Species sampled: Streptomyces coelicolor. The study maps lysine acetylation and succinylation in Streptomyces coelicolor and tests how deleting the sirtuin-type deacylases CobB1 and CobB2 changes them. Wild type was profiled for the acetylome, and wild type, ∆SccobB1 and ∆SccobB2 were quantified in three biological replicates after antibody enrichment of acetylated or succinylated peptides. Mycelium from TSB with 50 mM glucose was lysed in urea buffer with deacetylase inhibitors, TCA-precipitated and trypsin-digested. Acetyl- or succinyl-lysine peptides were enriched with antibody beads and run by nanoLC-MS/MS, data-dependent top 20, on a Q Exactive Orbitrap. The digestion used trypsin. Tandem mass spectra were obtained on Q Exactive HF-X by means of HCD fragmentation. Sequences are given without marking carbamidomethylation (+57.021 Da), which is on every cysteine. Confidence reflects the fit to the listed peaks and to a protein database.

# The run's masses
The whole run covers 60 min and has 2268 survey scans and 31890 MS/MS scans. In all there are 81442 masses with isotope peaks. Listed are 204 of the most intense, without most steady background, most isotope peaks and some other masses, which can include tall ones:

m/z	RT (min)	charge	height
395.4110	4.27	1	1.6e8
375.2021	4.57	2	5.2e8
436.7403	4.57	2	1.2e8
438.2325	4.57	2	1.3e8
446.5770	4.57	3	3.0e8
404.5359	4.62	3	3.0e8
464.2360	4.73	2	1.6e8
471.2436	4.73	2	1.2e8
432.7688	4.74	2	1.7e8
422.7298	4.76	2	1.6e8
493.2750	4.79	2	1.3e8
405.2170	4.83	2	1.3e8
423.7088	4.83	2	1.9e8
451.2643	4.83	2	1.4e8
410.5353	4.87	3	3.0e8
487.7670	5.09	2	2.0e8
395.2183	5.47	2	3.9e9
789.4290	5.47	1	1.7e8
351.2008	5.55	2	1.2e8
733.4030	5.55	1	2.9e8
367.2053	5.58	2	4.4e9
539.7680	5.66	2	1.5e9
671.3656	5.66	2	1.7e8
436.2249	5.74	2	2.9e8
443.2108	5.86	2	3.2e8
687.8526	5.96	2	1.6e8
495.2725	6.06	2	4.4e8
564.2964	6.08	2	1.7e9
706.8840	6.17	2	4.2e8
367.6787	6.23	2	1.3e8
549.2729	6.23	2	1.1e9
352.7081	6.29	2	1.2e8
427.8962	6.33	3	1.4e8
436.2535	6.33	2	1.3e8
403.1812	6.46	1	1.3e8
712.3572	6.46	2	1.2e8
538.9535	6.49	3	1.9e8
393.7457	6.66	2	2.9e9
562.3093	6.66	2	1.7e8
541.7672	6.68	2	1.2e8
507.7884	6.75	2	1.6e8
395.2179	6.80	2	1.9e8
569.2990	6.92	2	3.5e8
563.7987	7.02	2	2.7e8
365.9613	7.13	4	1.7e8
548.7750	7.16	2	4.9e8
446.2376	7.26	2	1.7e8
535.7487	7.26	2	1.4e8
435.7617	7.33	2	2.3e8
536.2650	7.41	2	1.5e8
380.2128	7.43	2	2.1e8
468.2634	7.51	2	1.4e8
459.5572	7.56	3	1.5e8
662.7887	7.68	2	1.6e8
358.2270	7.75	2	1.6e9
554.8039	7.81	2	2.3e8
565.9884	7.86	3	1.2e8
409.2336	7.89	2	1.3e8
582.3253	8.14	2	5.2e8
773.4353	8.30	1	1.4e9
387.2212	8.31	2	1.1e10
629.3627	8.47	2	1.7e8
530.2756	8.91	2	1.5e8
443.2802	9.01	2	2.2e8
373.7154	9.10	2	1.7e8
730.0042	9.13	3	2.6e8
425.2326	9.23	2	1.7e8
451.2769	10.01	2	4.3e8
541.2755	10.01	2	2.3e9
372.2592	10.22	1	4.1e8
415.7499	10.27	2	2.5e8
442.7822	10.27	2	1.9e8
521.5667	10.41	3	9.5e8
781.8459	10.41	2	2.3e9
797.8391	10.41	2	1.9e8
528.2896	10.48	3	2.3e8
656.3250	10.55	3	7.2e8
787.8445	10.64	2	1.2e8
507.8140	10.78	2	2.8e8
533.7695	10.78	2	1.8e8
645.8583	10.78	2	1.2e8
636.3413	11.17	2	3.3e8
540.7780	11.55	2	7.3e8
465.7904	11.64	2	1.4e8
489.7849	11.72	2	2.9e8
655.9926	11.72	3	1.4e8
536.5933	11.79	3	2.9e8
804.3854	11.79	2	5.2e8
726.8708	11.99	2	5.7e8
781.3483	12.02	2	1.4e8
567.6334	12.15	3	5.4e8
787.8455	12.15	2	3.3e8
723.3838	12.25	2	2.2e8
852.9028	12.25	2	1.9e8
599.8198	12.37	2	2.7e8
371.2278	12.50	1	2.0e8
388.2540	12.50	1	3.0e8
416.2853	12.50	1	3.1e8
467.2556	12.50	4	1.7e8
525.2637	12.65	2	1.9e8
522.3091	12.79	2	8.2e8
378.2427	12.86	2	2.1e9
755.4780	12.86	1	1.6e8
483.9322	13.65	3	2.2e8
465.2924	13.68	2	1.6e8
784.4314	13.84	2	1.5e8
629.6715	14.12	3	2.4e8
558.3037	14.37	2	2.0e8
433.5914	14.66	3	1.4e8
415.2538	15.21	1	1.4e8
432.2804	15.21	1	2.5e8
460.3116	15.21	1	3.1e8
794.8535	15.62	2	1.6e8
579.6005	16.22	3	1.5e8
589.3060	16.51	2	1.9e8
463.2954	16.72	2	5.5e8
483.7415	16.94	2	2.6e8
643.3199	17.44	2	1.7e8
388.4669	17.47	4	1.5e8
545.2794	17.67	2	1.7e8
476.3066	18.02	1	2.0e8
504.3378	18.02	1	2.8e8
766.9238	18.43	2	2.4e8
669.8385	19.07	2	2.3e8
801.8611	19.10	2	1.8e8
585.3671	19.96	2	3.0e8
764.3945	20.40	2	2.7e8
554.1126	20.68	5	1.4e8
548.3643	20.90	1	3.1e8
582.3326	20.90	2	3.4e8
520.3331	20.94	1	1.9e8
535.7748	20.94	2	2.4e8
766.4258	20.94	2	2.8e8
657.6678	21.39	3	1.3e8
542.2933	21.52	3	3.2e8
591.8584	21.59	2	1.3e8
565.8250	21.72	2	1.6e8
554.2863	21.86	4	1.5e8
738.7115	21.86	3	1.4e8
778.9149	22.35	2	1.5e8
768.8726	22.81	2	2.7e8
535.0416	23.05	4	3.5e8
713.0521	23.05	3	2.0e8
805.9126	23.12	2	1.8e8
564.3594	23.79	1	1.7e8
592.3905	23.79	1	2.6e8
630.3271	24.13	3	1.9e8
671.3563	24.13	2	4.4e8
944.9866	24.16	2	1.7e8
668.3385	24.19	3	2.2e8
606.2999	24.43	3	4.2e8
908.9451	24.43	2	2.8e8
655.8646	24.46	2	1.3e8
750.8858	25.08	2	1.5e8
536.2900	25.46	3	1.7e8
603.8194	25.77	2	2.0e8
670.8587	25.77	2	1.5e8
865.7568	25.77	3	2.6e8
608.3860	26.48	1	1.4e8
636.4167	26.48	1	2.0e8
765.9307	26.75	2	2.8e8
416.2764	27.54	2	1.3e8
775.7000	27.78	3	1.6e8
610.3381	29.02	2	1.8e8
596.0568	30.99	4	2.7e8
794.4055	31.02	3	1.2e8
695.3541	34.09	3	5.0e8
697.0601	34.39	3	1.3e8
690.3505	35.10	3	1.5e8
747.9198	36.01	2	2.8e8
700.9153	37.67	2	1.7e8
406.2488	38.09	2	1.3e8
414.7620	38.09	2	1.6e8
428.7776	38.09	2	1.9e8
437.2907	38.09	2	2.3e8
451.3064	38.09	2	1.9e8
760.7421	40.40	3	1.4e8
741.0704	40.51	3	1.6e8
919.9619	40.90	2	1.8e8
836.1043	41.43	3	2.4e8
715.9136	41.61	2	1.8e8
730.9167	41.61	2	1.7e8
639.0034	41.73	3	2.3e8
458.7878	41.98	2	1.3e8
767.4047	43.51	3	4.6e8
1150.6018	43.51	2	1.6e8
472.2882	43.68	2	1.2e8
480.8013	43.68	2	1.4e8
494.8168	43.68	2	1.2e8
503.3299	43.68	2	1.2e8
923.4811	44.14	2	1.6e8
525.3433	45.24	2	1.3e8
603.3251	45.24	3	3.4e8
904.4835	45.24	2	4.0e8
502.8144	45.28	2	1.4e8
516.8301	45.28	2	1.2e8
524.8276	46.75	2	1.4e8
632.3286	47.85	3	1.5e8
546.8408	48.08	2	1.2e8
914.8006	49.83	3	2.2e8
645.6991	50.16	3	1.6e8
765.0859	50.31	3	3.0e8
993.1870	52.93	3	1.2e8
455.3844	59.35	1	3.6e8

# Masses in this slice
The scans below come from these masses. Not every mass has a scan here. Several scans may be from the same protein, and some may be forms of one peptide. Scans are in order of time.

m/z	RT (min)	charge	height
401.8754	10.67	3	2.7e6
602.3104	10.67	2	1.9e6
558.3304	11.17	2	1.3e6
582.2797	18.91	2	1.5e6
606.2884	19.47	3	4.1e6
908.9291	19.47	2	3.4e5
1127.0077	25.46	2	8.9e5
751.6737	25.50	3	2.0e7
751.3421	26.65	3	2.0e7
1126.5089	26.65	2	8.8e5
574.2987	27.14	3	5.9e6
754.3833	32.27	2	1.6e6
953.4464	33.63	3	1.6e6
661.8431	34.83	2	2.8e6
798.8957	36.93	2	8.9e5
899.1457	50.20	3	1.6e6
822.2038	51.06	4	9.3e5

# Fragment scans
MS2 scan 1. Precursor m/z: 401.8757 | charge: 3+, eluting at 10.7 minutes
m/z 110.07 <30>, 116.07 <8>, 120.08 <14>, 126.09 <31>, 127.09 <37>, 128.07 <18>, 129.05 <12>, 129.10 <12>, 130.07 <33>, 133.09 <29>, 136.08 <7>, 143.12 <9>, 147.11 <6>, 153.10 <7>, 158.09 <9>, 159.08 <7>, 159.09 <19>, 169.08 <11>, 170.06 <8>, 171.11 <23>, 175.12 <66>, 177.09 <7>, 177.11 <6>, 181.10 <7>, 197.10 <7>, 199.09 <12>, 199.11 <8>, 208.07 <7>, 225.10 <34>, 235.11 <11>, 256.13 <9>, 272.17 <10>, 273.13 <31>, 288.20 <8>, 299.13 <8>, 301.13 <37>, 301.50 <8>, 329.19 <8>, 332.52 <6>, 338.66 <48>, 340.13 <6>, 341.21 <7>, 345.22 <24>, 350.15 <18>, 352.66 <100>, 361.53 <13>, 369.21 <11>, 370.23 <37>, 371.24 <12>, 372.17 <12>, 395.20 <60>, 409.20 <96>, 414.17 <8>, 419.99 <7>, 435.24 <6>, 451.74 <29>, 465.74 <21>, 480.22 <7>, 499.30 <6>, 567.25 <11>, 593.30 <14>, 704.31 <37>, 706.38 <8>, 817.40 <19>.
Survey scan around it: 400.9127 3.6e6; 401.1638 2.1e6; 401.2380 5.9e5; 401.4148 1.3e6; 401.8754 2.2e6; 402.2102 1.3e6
Candidate: SHDGK(+42.01)HLIPTG (prob. 95%)
Peak annotations:
  177.09 y2
  225.10 b2
  340.13 b3
  567.25 b5
  704.31 b6
  352.66 b6^2
  817.40 b7
  409.20 b7^2
  465.74 b8^2
  159.08 y2-18
  256.13 y3-18
  369.21 y4-18
  197.10 a2
  480.22 int HDGK(+42.01)
  110.07 imm. H
  126.09 imm. K(ac)-17
  143.12 imm. K(ac)

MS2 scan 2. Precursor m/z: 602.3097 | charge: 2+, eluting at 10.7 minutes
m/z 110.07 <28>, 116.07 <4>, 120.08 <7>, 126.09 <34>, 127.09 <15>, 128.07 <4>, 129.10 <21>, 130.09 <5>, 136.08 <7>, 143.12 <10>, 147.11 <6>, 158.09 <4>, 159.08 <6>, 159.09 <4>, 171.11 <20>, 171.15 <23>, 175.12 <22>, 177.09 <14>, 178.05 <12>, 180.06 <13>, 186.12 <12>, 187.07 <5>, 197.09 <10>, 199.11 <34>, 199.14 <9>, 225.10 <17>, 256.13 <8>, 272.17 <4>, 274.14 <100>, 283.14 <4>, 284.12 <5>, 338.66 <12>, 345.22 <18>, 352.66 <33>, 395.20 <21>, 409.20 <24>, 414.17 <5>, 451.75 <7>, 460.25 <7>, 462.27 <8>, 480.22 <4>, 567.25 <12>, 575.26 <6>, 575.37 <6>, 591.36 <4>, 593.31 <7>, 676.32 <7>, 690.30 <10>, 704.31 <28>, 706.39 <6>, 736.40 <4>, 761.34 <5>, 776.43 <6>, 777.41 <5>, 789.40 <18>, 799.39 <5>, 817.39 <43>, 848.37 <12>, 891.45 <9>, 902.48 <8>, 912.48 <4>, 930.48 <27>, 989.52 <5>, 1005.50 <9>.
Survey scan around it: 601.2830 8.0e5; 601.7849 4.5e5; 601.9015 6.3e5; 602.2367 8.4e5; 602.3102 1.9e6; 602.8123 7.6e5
The same neutral mass as scan 1, at another charge and at about the same time. Recurring here: that scan's b2, b5, b6, b6^2, b7, b7^2 and y2.
Candidate: SHDGK(+42.01)HLIPTG (prob. 90%)
Peak annotations:
  177.09 y2
  274.14 y3
  225.10 b2
  567.25 b5
  704.31 b6
  352.66 b6^2
  817.39 b7
  409.20 b7^2
  930.48 b8
  159.08 y2-18
  256.13 y3-18
  799.39 b7-18
  676.32 a6
  789.40 a7
  902.48 a8
  593.31 parent-18^2
  171.11 int PT-28
  199.11 int PT
  480.22 int HDGK(+42.01)
  110.07 imm. H
  126.09 imm. K(ac)-17
  143.12 imm. K(ac)

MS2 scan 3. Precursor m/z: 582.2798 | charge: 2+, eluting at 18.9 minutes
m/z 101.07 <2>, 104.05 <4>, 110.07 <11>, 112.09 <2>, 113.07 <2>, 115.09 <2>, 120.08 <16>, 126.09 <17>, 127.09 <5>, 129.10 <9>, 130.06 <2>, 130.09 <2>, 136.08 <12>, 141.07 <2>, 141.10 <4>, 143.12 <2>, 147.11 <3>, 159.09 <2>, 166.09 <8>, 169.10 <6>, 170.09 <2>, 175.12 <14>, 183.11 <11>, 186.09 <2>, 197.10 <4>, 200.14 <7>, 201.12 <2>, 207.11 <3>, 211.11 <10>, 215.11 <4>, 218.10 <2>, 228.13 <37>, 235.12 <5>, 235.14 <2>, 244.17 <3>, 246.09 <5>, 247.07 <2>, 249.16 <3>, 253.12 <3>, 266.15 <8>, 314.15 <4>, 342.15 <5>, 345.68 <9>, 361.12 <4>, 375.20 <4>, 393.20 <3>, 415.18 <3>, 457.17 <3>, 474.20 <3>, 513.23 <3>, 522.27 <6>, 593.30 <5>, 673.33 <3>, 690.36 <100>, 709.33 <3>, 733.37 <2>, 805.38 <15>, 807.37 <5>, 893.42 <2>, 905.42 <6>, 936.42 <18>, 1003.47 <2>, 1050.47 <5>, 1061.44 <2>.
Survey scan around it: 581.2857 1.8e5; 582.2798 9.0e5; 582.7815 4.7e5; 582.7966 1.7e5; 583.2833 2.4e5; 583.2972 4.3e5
Candidate: LNMDPAFAER (prob. 99%)
Peak annotations:
  175.12 y1
  375.20 y3
  522.27 y4
  593.30 y5
  690.36 y6
  345.68 y6^2
  805.38 y7
  936.42 y8
  1050.47 y9
  228.13 b2
  474.20 b4
  673.33 y6-17
  211.11 b2-17
  342.15 b3-17
  457.17 b4-17
  200.14 a2
  141.10 int PA-28
  169.10 int PA
  218.10 int NM-28
  246.09 int NM
  247.07 int MD
  361.12 int NMD
  104.05 imm. M
  112.09 imm. R-17
  120.08 imm. F

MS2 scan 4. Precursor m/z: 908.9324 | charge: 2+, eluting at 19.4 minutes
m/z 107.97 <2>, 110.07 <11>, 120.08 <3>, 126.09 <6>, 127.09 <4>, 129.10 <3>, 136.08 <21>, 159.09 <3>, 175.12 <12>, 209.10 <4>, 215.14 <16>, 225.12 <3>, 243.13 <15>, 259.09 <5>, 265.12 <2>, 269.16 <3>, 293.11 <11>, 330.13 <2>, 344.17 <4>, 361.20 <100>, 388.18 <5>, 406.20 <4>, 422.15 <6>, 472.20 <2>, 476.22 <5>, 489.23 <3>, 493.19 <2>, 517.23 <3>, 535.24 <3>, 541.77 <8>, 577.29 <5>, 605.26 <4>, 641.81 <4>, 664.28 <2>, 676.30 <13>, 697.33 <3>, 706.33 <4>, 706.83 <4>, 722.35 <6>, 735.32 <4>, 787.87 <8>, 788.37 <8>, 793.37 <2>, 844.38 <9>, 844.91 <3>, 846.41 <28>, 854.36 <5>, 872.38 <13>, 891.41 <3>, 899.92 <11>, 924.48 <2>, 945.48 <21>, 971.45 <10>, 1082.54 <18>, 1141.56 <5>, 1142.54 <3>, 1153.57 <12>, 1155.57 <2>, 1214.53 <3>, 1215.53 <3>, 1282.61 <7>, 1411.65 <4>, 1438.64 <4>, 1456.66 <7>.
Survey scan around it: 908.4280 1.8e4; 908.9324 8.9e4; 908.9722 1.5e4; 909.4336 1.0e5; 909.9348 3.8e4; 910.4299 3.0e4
Candidate: ELYEEAHVK(+42.01)AEDWR (prob. 99%)
Peak annotations:
  175.12 y1
  361.20 y2
  476.22 y3
  605.26 y4
  676.30 y5
  846.41 y6
  945.48 y7
  1082.54 y8
  541.77 y8^2
  1153.57 y9
  577.29 y9^2
  1282.61 y10
  641.81 y10^2
  1411.65 y11
  706.33 y11^2
  787.87 y12^2
  243.13 b2
  406.20 b3
  535.24 b4
  664.28 b5
  735.32 b6
  872.38 b7
  971.45 b8
  1141.56 b9
  1456.66 b12
  344.17 y2-17
  697.33 y11-18^2
  225.12 b2-18
  388.18 b3-18
  517.23 b4-18
  854.36 b7-18
  1438.64 b12-18
  215.14 a2
  844.38 a7
  899.92 parent-18^2
  209.10 int AH
  259.09 int EE
  265.12 int YE-28
  293.11 int YE
  330.13 int EEA
  422.15 int YEE
  493.19 int YEEA
  110.07 imm. H
  126.09 imm. K(ac)-17
  136.08 imm. Y
  159.09 imm. W
  706.83 y11^2 13C
  788.37 y12^2 13C

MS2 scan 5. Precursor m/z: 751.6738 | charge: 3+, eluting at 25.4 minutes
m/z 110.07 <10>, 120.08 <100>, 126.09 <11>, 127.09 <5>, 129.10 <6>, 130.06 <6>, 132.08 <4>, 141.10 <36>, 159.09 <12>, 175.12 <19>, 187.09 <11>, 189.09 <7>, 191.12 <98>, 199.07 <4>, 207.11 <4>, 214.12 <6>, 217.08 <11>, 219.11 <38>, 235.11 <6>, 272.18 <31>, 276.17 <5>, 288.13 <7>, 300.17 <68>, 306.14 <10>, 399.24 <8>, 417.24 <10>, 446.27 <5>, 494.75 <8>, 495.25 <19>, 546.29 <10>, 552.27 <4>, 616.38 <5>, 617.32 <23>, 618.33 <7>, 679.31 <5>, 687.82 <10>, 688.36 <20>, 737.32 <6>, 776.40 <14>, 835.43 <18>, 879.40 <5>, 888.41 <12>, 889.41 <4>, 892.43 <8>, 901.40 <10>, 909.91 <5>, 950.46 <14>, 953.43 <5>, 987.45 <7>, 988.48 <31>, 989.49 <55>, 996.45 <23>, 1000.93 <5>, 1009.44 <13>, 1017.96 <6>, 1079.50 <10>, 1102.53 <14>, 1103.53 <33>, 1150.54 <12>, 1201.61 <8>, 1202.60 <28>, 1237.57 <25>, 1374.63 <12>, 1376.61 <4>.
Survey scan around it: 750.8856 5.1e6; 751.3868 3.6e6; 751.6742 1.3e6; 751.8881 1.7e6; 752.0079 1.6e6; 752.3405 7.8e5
Candidate: AFSEGTDK(+43.01)HSAEDFAAELER (prob. 85%)
Peak annotations:
  175.12 y1
  417.24 y3
  546.29 y4
  617.32 y5
  688.36 y6
  835.43 y7
  950.46 y8
  1079.50 y9
  1150.54 y10
  1237.57 y11
  1374.63 y12
  687.82 y12^2
  909.91 y16^2
  1017.96 y18^2
  219.11 b2
  306.14 b3
  399.24 y3-18
  901.40 y16-17^2
  1009.44 y18-17^2
  288.13 b3-18
  191.12 a2
  189.09 int SE-28
  199.07 int SE-18
  207.11 int FS-28
  217.08 int SE
  235.11 int FS
  110.07 imm. H
  120.08 imm. F

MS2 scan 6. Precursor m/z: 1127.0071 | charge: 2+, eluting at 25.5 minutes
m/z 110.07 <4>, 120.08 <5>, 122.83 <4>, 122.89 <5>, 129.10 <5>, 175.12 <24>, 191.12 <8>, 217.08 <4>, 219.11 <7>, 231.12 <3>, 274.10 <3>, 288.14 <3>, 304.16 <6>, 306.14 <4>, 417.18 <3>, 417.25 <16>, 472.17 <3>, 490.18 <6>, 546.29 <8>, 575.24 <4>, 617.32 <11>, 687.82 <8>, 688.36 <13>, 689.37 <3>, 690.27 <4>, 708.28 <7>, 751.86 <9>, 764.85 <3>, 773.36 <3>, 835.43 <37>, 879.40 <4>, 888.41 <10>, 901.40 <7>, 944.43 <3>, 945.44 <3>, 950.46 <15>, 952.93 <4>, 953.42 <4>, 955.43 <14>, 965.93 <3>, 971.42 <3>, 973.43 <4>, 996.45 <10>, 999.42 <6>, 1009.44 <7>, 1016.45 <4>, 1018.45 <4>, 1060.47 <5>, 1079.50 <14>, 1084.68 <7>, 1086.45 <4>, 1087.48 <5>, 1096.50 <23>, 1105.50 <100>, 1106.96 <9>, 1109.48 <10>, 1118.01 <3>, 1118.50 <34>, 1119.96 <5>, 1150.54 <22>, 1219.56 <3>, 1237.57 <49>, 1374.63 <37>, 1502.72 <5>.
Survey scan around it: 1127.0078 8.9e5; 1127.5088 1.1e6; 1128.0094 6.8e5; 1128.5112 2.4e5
Same neutral mass as scan 5, at another charge and at about the same time. The peaks in common include scan 5's y6, y7, y8, y9, y10, y11, y12 and y12^2.
Candidate: AFSEGTDK(+43.01)HSAEDFAAELER (prob. 90%)
Peak annotations:
  175.12 y1
  304.16 y2
  417.25 y3
  546.29 y4
  617.32 y5
  688.36 y6
  835.43 y7
  950.46 y8
  1079.50 y9
  1150.54 y10
  1237.57 y11
  1374.63 y12
  687.82 y12^2
  773.36 y13^2
  219.11 b2
  306.14 b3
  708.28 b7
  1016.45 b9
  1219.56 y11-18
  764.85 y13-17^2
  901.40 y16-17^2
  965.93 y17-17^2
  1009.44 y18-17^2
  288.14 b3-18
  417.18 b4-18
  575.24 b6-18
  690.27 b7-18
  999.42 b9-17
  1086.45 b10-17
  191.12 a2
  1118.50 parent-17^2
  217.08 int SE
  274.10 int SEG
  110.07 imm. H
  120.08 imm. F

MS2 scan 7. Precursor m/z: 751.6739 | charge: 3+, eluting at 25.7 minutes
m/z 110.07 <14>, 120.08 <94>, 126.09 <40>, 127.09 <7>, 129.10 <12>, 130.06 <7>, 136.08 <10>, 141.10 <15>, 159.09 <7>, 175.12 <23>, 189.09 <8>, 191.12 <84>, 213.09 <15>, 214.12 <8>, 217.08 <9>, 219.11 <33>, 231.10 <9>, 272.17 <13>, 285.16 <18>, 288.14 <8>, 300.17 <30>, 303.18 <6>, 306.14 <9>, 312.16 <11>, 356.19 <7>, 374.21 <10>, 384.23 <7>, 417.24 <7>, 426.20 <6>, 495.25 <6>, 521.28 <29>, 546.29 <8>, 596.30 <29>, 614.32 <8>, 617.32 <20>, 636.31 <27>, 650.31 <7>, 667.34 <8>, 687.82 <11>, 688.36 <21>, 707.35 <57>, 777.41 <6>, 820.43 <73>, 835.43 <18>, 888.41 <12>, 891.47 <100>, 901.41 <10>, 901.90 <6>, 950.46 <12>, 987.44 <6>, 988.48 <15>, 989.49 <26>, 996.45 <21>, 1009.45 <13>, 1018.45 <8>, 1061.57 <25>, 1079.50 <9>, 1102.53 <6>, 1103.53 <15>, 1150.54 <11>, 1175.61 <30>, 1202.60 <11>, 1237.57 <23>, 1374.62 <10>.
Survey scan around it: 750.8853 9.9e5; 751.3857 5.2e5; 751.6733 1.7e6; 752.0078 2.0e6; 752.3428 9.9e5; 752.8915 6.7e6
The same neutral mass as scan 6, at another charge and at about the same time. Shared peaks include scan 6's y6, y7, y8, y9, y10, y11, y12 and y12^2.
Candidate: AFSEGTDK(+43.01)HSAEDFAAELER (prob. 60%)
Peak annotations:
  175.12 y1
  417.24 y3
  546.29 y4
  617.32 y5
  688.36 y6
  835.43 y7
  950.46 y8
  1079.50 y9
  1150.54 y10
  1237.57 y11
  1374.62 y12
  687.82 y12^2
  219.11 b2
  306.14 b3
  901.41 y16-17^2
  1009.45 y18-17^2
  288.14 b3-18
  191.12 a2
  110.07 imm. H
  120.08 imm. F

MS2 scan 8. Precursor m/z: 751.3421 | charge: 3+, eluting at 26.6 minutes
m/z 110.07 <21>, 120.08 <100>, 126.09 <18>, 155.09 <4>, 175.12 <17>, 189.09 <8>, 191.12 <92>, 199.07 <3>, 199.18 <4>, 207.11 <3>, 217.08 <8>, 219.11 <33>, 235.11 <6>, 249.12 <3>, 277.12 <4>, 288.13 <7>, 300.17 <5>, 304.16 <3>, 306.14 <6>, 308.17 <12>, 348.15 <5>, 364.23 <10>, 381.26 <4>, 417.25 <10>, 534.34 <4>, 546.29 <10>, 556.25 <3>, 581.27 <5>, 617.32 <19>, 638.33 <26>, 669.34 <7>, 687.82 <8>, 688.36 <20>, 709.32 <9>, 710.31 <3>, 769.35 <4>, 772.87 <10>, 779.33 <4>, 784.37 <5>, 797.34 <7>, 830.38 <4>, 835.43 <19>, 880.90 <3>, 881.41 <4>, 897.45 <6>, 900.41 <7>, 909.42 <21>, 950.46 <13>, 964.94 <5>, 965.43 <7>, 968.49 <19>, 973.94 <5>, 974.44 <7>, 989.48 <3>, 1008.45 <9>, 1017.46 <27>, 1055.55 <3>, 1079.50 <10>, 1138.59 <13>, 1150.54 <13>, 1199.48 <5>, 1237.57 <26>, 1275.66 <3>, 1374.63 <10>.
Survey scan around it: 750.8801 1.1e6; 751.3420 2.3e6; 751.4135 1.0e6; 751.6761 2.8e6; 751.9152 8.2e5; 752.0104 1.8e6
Compared with scan 5, this peptide measures about 1.00 Da lighter. Shared peaks include that scan's y6, y7, y8, y9, y10, y11, y12 and y12^2. Moved by the same mass, divided by the ion's charge: scan 5's y16^2 to 909.42, y18^2 to 1017.46.
Candidate: AFSEGTDK(+42.01)HSAEDFAAELER (prob. 99%)
Peak annotations:
  175.12 y1
  304.16 y2
  417.25 y3
  546.29 y4
  617.32 y5
  688.36 y6
  835.43 y7
  950.46 y8
  1079.50 y9
  1150.54 y10
  1237.57 y11
  1374.63 y12
  687.82 y12^2
  772.87 y13^2
  830.38 y14^2
  880.90 y15^2
  909.42 y16^2
  973.94 y17^2
  1017.46 y18^2
  219.11 b2
  306.14 b3
  900.41 y16-18^2
  964.94 y17-18^2
  965.43 y17-17^2
  1008.45 y18-18^2
  288.13 b3-18
  191.12 a2
  207.11 int FS-28
  235.11 int FS
  308.17 int K(+42.01)H
  110.07 imm. H
  120.08 imm. F
  126.09 imm. K(ac)-17
  881.41 y15^2 13C
  974.44 y17^2 13C

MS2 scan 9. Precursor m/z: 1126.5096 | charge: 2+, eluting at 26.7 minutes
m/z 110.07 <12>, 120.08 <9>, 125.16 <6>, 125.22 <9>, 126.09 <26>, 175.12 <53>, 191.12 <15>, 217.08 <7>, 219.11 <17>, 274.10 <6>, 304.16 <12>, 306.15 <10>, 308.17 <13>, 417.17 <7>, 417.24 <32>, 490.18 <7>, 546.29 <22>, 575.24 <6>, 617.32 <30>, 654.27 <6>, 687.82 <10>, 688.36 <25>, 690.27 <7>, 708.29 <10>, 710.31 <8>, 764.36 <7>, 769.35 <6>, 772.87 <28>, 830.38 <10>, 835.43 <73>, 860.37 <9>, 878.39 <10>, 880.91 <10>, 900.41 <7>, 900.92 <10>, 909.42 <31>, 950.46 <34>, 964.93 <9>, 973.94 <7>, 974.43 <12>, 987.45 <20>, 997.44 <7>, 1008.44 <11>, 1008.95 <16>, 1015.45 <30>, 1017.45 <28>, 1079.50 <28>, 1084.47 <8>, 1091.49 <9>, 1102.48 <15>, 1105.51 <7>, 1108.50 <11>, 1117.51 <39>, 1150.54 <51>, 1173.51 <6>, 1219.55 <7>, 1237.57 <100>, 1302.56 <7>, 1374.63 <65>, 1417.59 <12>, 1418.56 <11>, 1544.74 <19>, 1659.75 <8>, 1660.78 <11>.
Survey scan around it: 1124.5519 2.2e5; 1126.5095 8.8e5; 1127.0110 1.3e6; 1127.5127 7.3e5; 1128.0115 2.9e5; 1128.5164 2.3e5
Same neutral mass as scan 8, at another charge and at about the same time. Recurring here: scan 8's y12, y12^2, y13^2, y14^2, y15^2, y16^2, y17^2 and y18^2.
Candidate: AFSEGTDK(+42.01)HSAEDFAAELER (prob. 99%)
Peak annotations:
  175.12 y1
  304.16 y2
  417.24 y3
  546.29 y4
  617.32 y5
  688.36 y6
  835.43 y7
  950.46 y8
  1079.50 y9
  1150.54 y10
  1237.57 y11
  1374.63 y12
  687.82 y12^2
  1544.74 y13
  772.87 y13^2
  1659.75 y14
  830.38 y14^2
  880.91 y15^2
  909.42 y16^2
  973.94 y17^2
  1017.45 y18^2
  219.11 b2
  306.15 b3
  708.29 b7
  878.39 b8
  1015.45 b9
  1102.48 b10
  1173.51 b11
  1302.56 b12
  1417.59 b13
  1219.55 y11-18
  764.36 y13-17^2
  900.41 y16-18^2
  964.93 y17-18^2
  1008.44 y18-18^2
  1008.95 y18-17^2
  417.17 b4-18
  575.24 b6-18
  690.27 b7-18
  860.37 b8-18
  997.44 b9-18
  1084.47 b10-18
  191.12 a2
  987.45 a9
  1117.51 parent-18^2
  217.08 int SE
  274.10 int SEG
  308.17 int K(+42.01)H
  110.07 imm. H
  120.08 imm. F
  126.09 imm. K(ac)-17
  900.92 y16-18^2 13C
  974.43 y17^2 13C

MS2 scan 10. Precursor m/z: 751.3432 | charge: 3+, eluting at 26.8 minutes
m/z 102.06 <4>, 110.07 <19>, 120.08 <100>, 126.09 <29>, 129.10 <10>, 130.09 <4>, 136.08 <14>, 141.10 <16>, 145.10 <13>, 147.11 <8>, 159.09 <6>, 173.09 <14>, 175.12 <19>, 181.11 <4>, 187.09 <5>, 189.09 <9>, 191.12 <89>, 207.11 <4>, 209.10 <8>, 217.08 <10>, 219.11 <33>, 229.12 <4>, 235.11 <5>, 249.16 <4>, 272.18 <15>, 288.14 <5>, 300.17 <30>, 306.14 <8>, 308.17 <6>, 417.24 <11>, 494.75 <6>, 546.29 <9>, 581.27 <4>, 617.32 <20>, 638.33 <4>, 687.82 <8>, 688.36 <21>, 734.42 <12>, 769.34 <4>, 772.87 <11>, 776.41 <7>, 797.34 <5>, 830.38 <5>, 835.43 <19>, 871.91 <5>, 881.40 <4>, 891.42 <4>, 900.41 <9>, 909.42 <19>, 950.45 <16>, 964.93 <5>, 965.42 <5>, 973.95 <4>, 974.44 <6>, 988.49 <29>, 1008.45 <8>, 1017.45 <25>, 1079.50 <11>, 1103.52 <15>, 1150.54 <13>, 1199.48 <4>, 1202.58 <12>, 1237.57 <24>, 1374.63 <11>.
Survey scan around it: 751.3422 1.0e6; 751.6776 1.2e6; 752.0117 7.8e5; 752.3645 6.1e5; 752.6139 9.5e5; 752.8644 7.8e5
Same neutral mass as scan 9, in a different charge state and at about the same time. The peaks in common include scan 9's y11, y12, y12^2, y13^2, y14^2, y16^2, y17^2 and y18^2.
Candidate: AFSEGTDK(+42.01)HSAEDFAAELER (prob. 99%)
Peak annotations:
  175.12 y1
  417.24 y3
  546.29 y4
  617.32 y5
  688.36 y6
  835.43 y7
  950.45 y8
  1079.50 y9
  1150.54 y10
  1237.57 y11
  1374.63 y12
  687.82 y12^2
  772.87 y13^2
  830.38 y14^2
  909.42 y16^2
  973.95 y17^2
  1017.45 y18^2
  219.11 b2
  306.14 b3
  900.41 y16-18^2
  964.93 y17-18^2
  1008.45 y18-18^2
  288.14 b3-18
  191.12 a2
  189.09 int SE-28
  207.11 int FS-28
  217.08 int SE
  235.11 int FS
  308.17 int K(+42.01)H
  102.06 imm. E
  110.07 imm. H
  120.08 imm. F
  126.09 imm. K(ac)-17

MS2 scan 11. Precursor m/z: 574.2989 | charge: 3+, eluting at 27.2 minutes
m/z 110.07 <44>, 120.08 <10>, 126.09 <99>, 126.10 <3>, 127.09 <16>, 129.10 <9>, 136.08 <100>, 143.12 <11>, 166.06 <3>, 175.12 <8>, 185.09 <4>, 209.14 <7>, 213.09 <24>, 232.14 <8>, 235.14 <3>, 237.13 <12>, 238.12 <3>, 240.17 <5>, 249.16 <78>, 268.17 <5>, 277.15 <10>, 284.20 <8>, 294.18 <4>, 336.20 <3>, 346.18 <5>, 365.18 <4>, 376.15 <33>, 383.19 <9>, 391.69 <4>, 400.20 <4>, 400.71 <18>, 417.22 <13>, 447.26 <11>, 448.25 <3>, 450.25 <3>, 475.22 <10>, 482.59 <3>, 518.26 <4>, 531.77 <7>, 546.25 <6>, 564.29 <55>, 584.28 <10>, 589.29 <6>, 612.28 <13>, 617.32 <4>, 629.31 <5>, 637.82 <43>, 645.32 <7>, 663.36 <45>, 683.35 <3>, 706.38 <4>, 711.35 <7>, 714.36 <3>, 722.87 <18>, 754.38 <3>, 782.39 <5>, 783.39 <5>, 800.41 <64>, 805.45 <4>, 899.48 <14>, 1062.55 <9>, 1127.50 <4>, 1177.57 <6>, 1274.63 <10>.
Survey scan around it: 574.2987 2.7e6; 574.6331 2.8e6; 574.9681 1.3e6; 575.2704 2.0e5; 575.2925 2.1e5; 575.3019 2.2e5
Candidate: YIK(+42.01)PDYVHVFANGR (prob. 99%)
Peak annotations:
  175.12 y1
  232.14 y2
  346.18 y3
  417.22 y4
  564.29 y5
  663.36 y6
  800.41 y7
  400.71 y7^2
  899.48 y8
  450.25 y8^2
  1062.55 y9
  531.77 y9^2
  1177.57 y10
  589.29 y10^2
  1274.63 y11
  637.82 y11^2
  722.87 y12^2
  277.15 b2
  447.26 b3
  400.20 y4-17
  783.39 y7-17
  629.31 y11-17^2
  249.16 a2
  185.09 int PD-28
  209.14 int VH-28
  213.09 int PD
  237.13 int VH
  240.17 int K(+42.01)P-28
  268.17 int K(+42.01)P
  284.20 int IK(+42.01)
  336.20 int VHV
  376.15 int PDY
  383.19 int K(+42.01)PD
  475.22 int PDYV
  546.25 int K(+42.01)PDY
  612.28 int PDYVH
  711.35 int PDYVHV
  110.07 imm. H
  120.08 imm. F
  126.09 imm. K(ac)-17
  136.08 imm. Y
  143.12 imm. K(ac)

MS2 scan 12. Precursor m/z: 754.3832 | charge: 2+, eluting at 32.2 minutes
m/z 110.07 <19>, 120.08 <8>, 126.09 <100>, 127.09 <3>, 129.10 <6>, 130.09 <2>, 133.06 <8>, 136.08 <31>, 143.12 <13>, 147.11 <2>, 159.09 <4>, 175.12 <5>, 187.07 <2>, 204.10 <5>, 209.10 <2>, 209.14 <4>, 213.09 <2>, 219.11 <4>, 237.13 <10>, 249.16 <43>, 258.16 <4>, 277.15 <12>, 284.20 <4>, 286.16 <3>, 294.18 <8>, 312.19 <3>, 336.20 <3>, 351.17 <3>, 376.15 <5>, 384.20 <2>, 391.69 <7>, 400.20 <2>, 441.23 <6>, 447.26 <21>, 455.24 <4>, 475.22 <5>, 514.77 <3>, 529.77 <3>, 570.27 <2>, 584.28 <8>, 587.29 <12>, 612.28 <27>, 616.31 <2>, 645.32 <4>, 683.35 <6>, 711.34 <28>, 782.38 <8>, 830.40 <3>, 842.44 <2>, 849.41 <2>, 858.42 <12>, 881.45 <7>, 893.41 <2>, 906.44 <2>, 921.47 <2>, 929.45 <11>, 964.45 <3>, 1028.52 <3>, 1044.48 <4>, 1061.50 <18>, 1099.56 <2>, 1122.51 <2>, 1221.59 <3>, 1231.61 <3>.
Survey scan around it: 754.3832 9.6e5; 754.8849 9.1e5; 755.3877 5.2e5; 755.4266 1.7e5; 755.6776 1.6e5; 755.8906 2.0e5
Relative to scan 11, this peptide measures about 213.12 Da lighter. Recurring here: scan 11's b2 and b3. Moved by the same mass: that scan's y3 to 133.06 (y1 here), y4 to 204.10 (y2 here), y5 to 351.17 (y3 here), y7 to 587.29 (y5 here), y10 to 964.45 (y8 here).
Candidate: YIK(+42.01)PDYVHVFAN (prob. 99%)
Peak annotations:
  133.06 y1
  204.10 y2
  351.17 y3
  587.29 y5
  964.45 y8
  1061.50 y9
  1231.61 y10
  616.31 y10^2
  277.15 b2
  447.26 b3
  921.47 b7
  529.77 b8^2
  187.07 y2-17
  570.27 y5-17
  1044.48 y9-17
  249.16 a2
  336.20 int VHV
  376.15 int PDY
  384.20 int HVF
  400.20 int YVH
  455.24 int HVFA
  475.22 int PDYV
  612.28 int PDYVH
  711.34 int PDYVHV
  110.07 imm. H
  120.08 imm. F
  126.09 imm. K(ac)-17
  136.08 imm. Y
  143.12 imm. K(ac)

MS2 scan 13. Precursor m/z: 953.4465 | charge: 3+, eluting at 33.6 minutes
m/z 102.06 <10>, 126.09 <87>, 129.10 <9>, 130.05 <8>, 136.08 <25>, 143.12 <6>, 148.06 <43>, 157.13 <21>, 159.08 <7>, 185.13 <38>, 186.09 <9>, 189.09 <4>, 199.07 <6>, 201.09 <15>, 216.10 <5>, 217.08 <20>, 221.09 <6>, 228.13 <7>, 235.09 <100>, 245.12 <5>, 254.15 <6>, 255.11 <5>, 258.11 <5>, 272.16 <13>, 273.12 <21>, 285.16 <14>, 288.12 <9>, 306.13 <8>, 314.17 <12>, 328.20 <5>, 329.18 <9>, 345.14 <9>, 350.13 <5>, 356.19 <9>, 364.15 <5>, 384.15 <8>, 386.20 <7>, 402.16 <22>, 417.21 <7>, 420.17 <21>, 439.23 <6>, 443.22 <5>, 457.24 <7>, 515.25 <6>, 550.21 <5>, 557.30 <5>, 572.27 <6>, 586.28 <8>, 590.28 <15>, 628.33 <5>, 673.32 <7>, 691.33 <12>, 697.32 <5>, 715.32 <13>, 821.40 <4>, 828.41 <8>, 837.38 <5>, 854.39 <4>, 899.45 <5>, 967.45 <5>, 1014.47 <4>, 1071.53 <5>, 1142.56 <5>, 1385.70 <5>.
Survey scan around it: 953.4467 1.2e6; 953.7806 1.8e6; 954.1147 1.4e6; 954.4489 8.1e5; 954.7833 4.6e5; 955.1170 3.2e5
Candidate: IAESGGAELADKLEAEGYEAYTK(+42.01)GGASE (prob. 99%)
Peak annotations:
  148.06 y1
  235.09 y2
  306.13 y3
  420.17 y5
  590.28 y6
  691.33 y7
  854.39 y8
  185.13 b2
  314.17 b3
  515.25 b6
  586.28 b7
  715.32 b8
  828.41 b9
  899.45 b10
  1014.47 b11
  1142.56 b12
  628.33 b13^2
  821.40 b17^2
  967.45 b19^2
  130.05 y1-18
  217.08 y2-18
  288.12 y3-18
  345.14 y4-18
  402.16 y5-18
  572.27 y6-18
  673.32 y7-18
  697.32 b8-18
  157.13 a2
  159.08 int AS
  186.09 int GGA
  201.09 int AE
  216.10 int GAS
  221.09 int GY
  228.13 int K(+42.01)G
  254.15 int TK(+42.01)-18
  258.11 int GAE
  272.16 int TK(+42.01)
  273.12 int SGGA
  285.16 int K(+42.01)GG
  329.18 int TK(+42.01)G
  350.13 int EGY
  356.19 int K(+42.01)GGA
  364.15 int YEA
  386.20 int TK(+42.01)GG
  102.06 imm. E
  126.09 imm. K(ac)-17
  136.08 imm. Y
  143.12 imm. K(ac)

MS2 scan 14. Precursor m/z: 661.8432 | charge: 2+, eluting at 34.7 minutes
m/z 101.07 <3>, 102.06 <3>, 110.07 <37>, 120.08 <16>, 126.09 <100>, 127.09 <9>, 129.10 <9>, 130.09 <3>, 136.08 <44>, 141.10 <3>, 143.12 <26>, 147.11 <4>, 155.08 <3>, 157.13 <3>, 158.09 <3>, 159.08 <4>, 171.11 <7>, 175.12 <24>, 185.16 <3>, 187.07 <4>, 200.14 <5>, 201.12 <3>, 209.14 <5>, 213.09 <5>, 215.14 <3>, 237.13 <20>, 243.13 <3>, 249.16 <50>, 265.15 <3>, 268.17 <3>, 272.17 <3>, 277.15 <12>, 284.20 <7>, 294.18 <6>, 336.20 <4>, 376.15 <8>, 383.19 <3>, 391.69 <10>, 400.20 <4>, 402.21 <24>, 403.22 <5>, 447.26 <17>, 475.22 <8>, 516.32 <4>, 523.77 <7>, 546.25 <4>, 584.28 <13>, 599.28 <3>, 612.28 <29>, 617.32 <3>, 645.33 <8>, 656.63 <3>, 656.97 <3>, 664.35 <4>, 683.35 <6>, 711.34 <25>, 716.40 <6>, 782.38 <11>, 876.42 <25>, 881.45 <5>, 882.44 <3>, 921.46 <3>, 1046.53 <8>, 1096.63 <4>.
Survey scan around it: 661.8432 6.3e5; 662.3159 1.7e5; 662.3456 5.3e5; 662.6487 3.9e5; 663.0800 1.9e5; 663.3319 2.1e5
Relative to scan 12, the neutral mass is about 185.08 Da lighter. Shared peaks include scan 12's b2, b3 and b7. Shifted by that mass, divided by the ion's charge: that scan's y5 to 402.21 (y3 here), y9 to 876.42 (y7 here), y10 to 1046.53 (y8 here), y10^2 to 523.77 (y8^2 here).
Candidate: YIK(+42.01)PDYVHVF (prob. 98%)
Peak annotations:
  265.15 y2
  402.21 y3
  664.35 y5
  876.42 y7
  1046.53 y8
  523.77 y8^2
  277.15 b2
  447.26 b3
  921.46 b7
  249.16 a2
  336.20 int VHV
  376.15 int PDY
  383.19 int K(+42.01)PD
  400.20 int YVH
  475.22 int PDYV
  612.28 int PDYVH
  711.34 int PDYVHV
  110.07 imm. H
  120.08 imm. F
  126.09 imm. K(ac)-17
  136.08 imm. Y
  143.12 imm. K(ac)

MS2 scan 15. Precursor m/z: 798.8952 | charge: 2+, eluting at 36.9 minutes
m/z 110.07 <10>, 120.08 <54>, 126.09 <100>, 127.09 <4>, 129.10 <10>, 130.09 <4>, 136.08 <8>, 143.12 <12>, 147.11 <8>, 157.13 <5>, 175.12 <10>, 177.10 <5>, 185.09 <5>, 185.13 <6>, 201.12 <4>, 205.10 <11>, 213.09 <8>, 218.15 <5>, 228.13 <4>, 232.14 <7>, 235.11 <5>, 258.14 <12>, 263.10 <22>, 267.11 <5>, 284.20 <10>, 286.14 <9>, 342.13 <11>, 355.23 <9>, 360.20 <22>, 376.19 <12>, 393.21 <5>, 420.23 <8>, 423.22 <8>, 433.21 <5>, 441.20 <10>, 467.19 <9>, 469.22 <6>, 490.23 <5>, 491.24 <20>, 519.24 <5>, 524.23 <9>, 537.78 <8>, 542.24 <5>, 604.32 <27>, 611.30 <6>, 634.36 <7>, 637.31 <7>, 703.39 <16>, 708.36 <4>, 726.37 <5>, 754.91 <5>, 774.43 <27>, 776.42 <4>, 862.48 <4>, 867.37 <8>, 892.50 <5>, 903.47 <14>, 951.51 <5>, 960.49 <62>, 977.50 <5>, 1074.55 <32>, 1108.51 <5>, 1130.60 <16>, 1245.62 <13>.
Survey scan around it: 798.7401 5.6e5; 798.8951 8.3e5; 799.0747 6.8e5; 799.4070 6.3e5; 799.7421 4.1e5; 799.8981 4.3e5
Candidate: FGFDK(+42.01)GEAVLMGAGR (prob. 99%)
Peak annotations:
  175.12 y1
  232.14 y2
  360.20 y4
  491.24 y5
  604.32 y6
  703.39 y7
  774.43 y8
  903.47 y9
  960.49 y10
  1130.60 y11
  1245.62 y12
  205.10 b2
  467.19 b4
  177.10 a2
  228.13 int K(+42.01)G
  235.11 int FD-28
  258.14 int DK(+42.01)-28
  263.10 int FD
  284.20 int AVL
  286.14 int DK(+42.01)
  433.21 int FDK(+42.01)
  490.23 int GFDK(+42.01)
  120.08 imm. F
  126.09 imm. K(ac)-17
  143.12 imm. K(ac)

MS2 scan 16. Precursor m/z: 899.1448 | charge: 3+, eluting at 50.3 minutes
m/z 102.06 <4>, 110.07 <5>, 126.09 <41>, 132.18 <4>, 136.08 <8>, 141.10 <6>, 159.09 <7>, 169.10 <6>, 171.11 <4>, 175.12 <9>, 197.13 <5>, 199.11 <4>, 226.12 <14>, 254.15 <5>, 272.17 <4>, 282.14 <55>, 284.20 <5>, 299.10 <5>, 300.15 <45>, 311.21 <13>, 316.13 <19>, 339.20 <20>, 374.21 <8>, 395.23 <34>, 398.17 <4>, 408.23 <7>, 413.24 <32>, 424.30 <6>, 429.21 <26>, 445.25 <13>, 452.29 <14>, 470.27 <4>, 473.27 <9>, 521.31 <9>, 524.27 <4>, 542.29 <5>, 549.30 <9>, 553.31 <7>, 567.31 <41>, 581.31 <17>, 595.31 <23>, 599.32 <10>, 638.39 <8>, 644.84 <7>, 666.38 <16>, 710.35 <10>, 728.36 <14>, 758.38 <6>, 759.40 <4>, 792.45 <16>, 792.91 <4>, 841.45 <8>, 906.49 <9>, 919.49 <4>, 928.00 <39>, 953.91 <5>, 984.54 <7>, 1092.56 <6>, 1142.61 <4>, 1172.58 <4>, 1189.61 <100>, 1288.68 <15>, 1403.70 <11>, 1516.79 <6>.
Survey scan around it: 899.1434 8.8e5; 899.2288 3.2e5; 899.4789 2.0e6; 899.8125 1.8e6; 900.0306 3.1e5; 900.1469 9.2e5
Candidate: EK(+42.01)LWEIPAGLLDVPGENPLHAAQR (prob. 99%)
Peak annotations:
  175.12 y1
  374.21 y3
  445.25 y4
  792.45 y7
  906.49 y8
  1092.56 y10
  1189.61 y11
  595.31 y11^2
  1288.68 y12
  644.84 y12^2
  1403.70 y13
  1516.79 y14
  928.00 y18^2
  984.54 y19^2
  300.15 b2
  413.24 b3
  599.32 b4
  728.36 b5
  841.45 b6
  1172.58 y11-17
  282.14 b2-18
  395.23 b3-18
  581.31 b4-18
  710.35 b5-18
  102.06 a1
  141.10 int PA-28
  169.10 int PA
  171.11 int GL
  197.13 int VP
  226.12 int PAG
  254.15 int VPG
  284.20 int K(+42.01)L
  316.13 int WE
  339.20 int IPAG
  398.17 int PGEN
  429.21 int LWE
  452.29 int PAGLL
  567.31 int PAGLLD
  110.07 imm. H
  126.09 imm. K(ac)-17
  159.09 imm. W

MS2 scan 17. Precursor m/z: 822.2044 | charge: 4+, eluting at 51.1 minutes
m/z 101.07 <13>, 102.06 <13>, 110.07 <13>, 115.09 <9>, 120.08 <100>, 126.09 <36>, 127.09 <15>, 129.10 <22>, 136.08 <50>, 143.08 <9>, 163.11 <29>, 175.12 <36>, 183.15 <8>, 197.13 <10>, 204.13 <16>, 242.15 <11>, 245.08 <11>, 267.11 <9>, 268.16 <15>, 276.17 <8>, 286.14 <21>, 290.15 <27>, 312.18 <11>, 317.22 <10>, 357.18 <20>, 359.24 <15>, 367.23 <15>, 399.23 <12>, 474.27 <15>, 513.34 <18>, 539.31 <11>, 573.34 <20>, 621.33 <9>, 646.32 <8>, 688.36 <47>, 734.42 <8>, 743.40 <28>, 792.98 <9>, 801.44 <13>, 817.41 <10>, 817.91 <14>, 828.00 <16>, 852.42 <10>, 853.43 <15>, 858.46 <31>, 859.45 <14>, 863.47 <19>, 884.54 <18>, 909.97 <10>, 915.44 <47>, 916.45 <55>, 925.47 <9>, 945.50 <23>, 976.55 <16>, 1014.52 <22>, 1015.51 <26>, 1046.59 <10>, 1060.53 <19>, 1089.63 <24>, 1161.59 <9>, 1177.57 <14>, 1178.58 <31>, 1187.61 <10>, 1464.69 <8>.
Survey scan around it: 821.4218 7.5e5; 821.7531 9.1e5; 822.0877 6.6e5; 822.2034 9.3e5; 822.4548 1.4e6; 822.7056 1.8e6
Candidate: HEILQLELLK(+42.01)PKVAILDETDSGLDVDALR (prob. 50%); else HEILQLELLKPK(+42.01)VAILDETDSGLDVDALR (prob. 45%)
Peak annotations (best match):
  175.12 y1
  359.24 y3
  474.27 y4
  573.34 y5
  688.36 y6
  801.44 y7
  858.46 y8
  945.50 y9
  1060.53 y10
  1161.59 y11
  267.11 b2
  621.33 b5
  734.42 b6
  863.47 b7
  976.55 b8
  1089.63 b9
  828.00 b14^2
  884.54 b15^2
  101.07 imm. Q
  102.06 imm. E
  110.07 imm. H
  126.09 imm. K(ac)-17

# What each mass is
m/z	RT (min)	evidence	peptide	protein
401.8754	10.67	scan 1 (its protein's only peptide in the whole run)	SHDGK(+42.01)HLIPTG	MutT-like protein (Q9X8D3) (rests on one peptide)
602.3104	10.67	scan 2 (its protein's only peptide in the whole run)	SHDGK(+42.01)HLIPTG	MutT-like protein (Q9X8D3) (rests on one peptide)
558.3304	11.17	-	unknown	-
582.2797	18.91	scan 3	LNMDPAFAER	ABC transporter ATP-binding subunit (Q9XAD4)
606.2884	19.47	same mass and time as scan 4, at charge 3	ELYEEAHVK(+42.01)AEDWR	Nudix hydrolase domain-containing protein (Q9S225)
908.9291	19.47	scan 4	ELYEEAHVK(+42.01)AEDWR	Nudix hydrolase domain-containing protein (Q9S225)
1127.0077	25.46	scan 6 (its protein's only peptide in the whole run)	AFSEGTDK(+43.01)HSAEDFAAELER	Protease (O50512) (rests on one peptide)
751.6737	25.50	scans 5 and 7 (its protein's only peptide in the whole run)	AFSEGTDK(+43.01)HSAEDFAAELER	Protease (O50512) (rests on one peptide)
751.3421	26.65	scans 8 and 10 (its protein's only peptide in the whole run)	AFSEGTDK(+42.01)HSAEDFAAELER	Protease (O50512) (rests on one peptide)
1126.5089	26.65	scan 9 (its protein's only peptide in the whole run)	AFSEGTDK(+42.01)HSAEDFAAELER	Protease (O50512) (rests on one peptide)
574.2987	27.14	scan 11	YIK(+42.01)PDYVHVFANGR	ABC transporter ATP-binding subunit (Q9XAD4)
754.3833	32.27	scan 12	YIK(+42.01)PDYVHVFAN	ABC transporter ATP-binding subunit (Q9XAD4)
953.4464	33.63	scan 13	IAESGGAELADKLEAEGYEAYTK(+42.01)GGASE	ABC transporter ATP-binding subunit (Q9XAD4)
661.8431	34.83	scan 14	YIK(+42.01)PDYVHVF	ABC transporter ATP-binding subunit (Q9XAD4)
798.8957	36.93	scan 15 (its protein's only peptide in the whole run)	FGFDK(+42.01)GEAVLMGAGR	Hydrolase (Q9XA70) (rests on one peptide)
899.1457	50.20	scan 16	EK(+42.01)LWEIPAGLLDVPGENPLHAAQR	Nudix hydrolase domain-containing protein (Q9S225)
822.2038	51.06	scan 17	HEILQLELLK(+42.01)PKVAILDETDSGLDVDALR (site uncertain)	ABC transporter ATP-binding subunit (Q9XAD4)

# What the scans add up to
- Scans 3, 11, 12, 13, 14 and 17: 6 peptides of ABC transporter ATP-binding subunit (SCO1922, Q9XAD4). These scans cover residues 133-142, 156-184 and 213-254 of its 254 residues.
- Scans 4 and 16: 2 peptides of Nudix hydrolase domain-containing protein (SCO1775, Q9S225). These scans cover residues 76-113 of its 211 residues.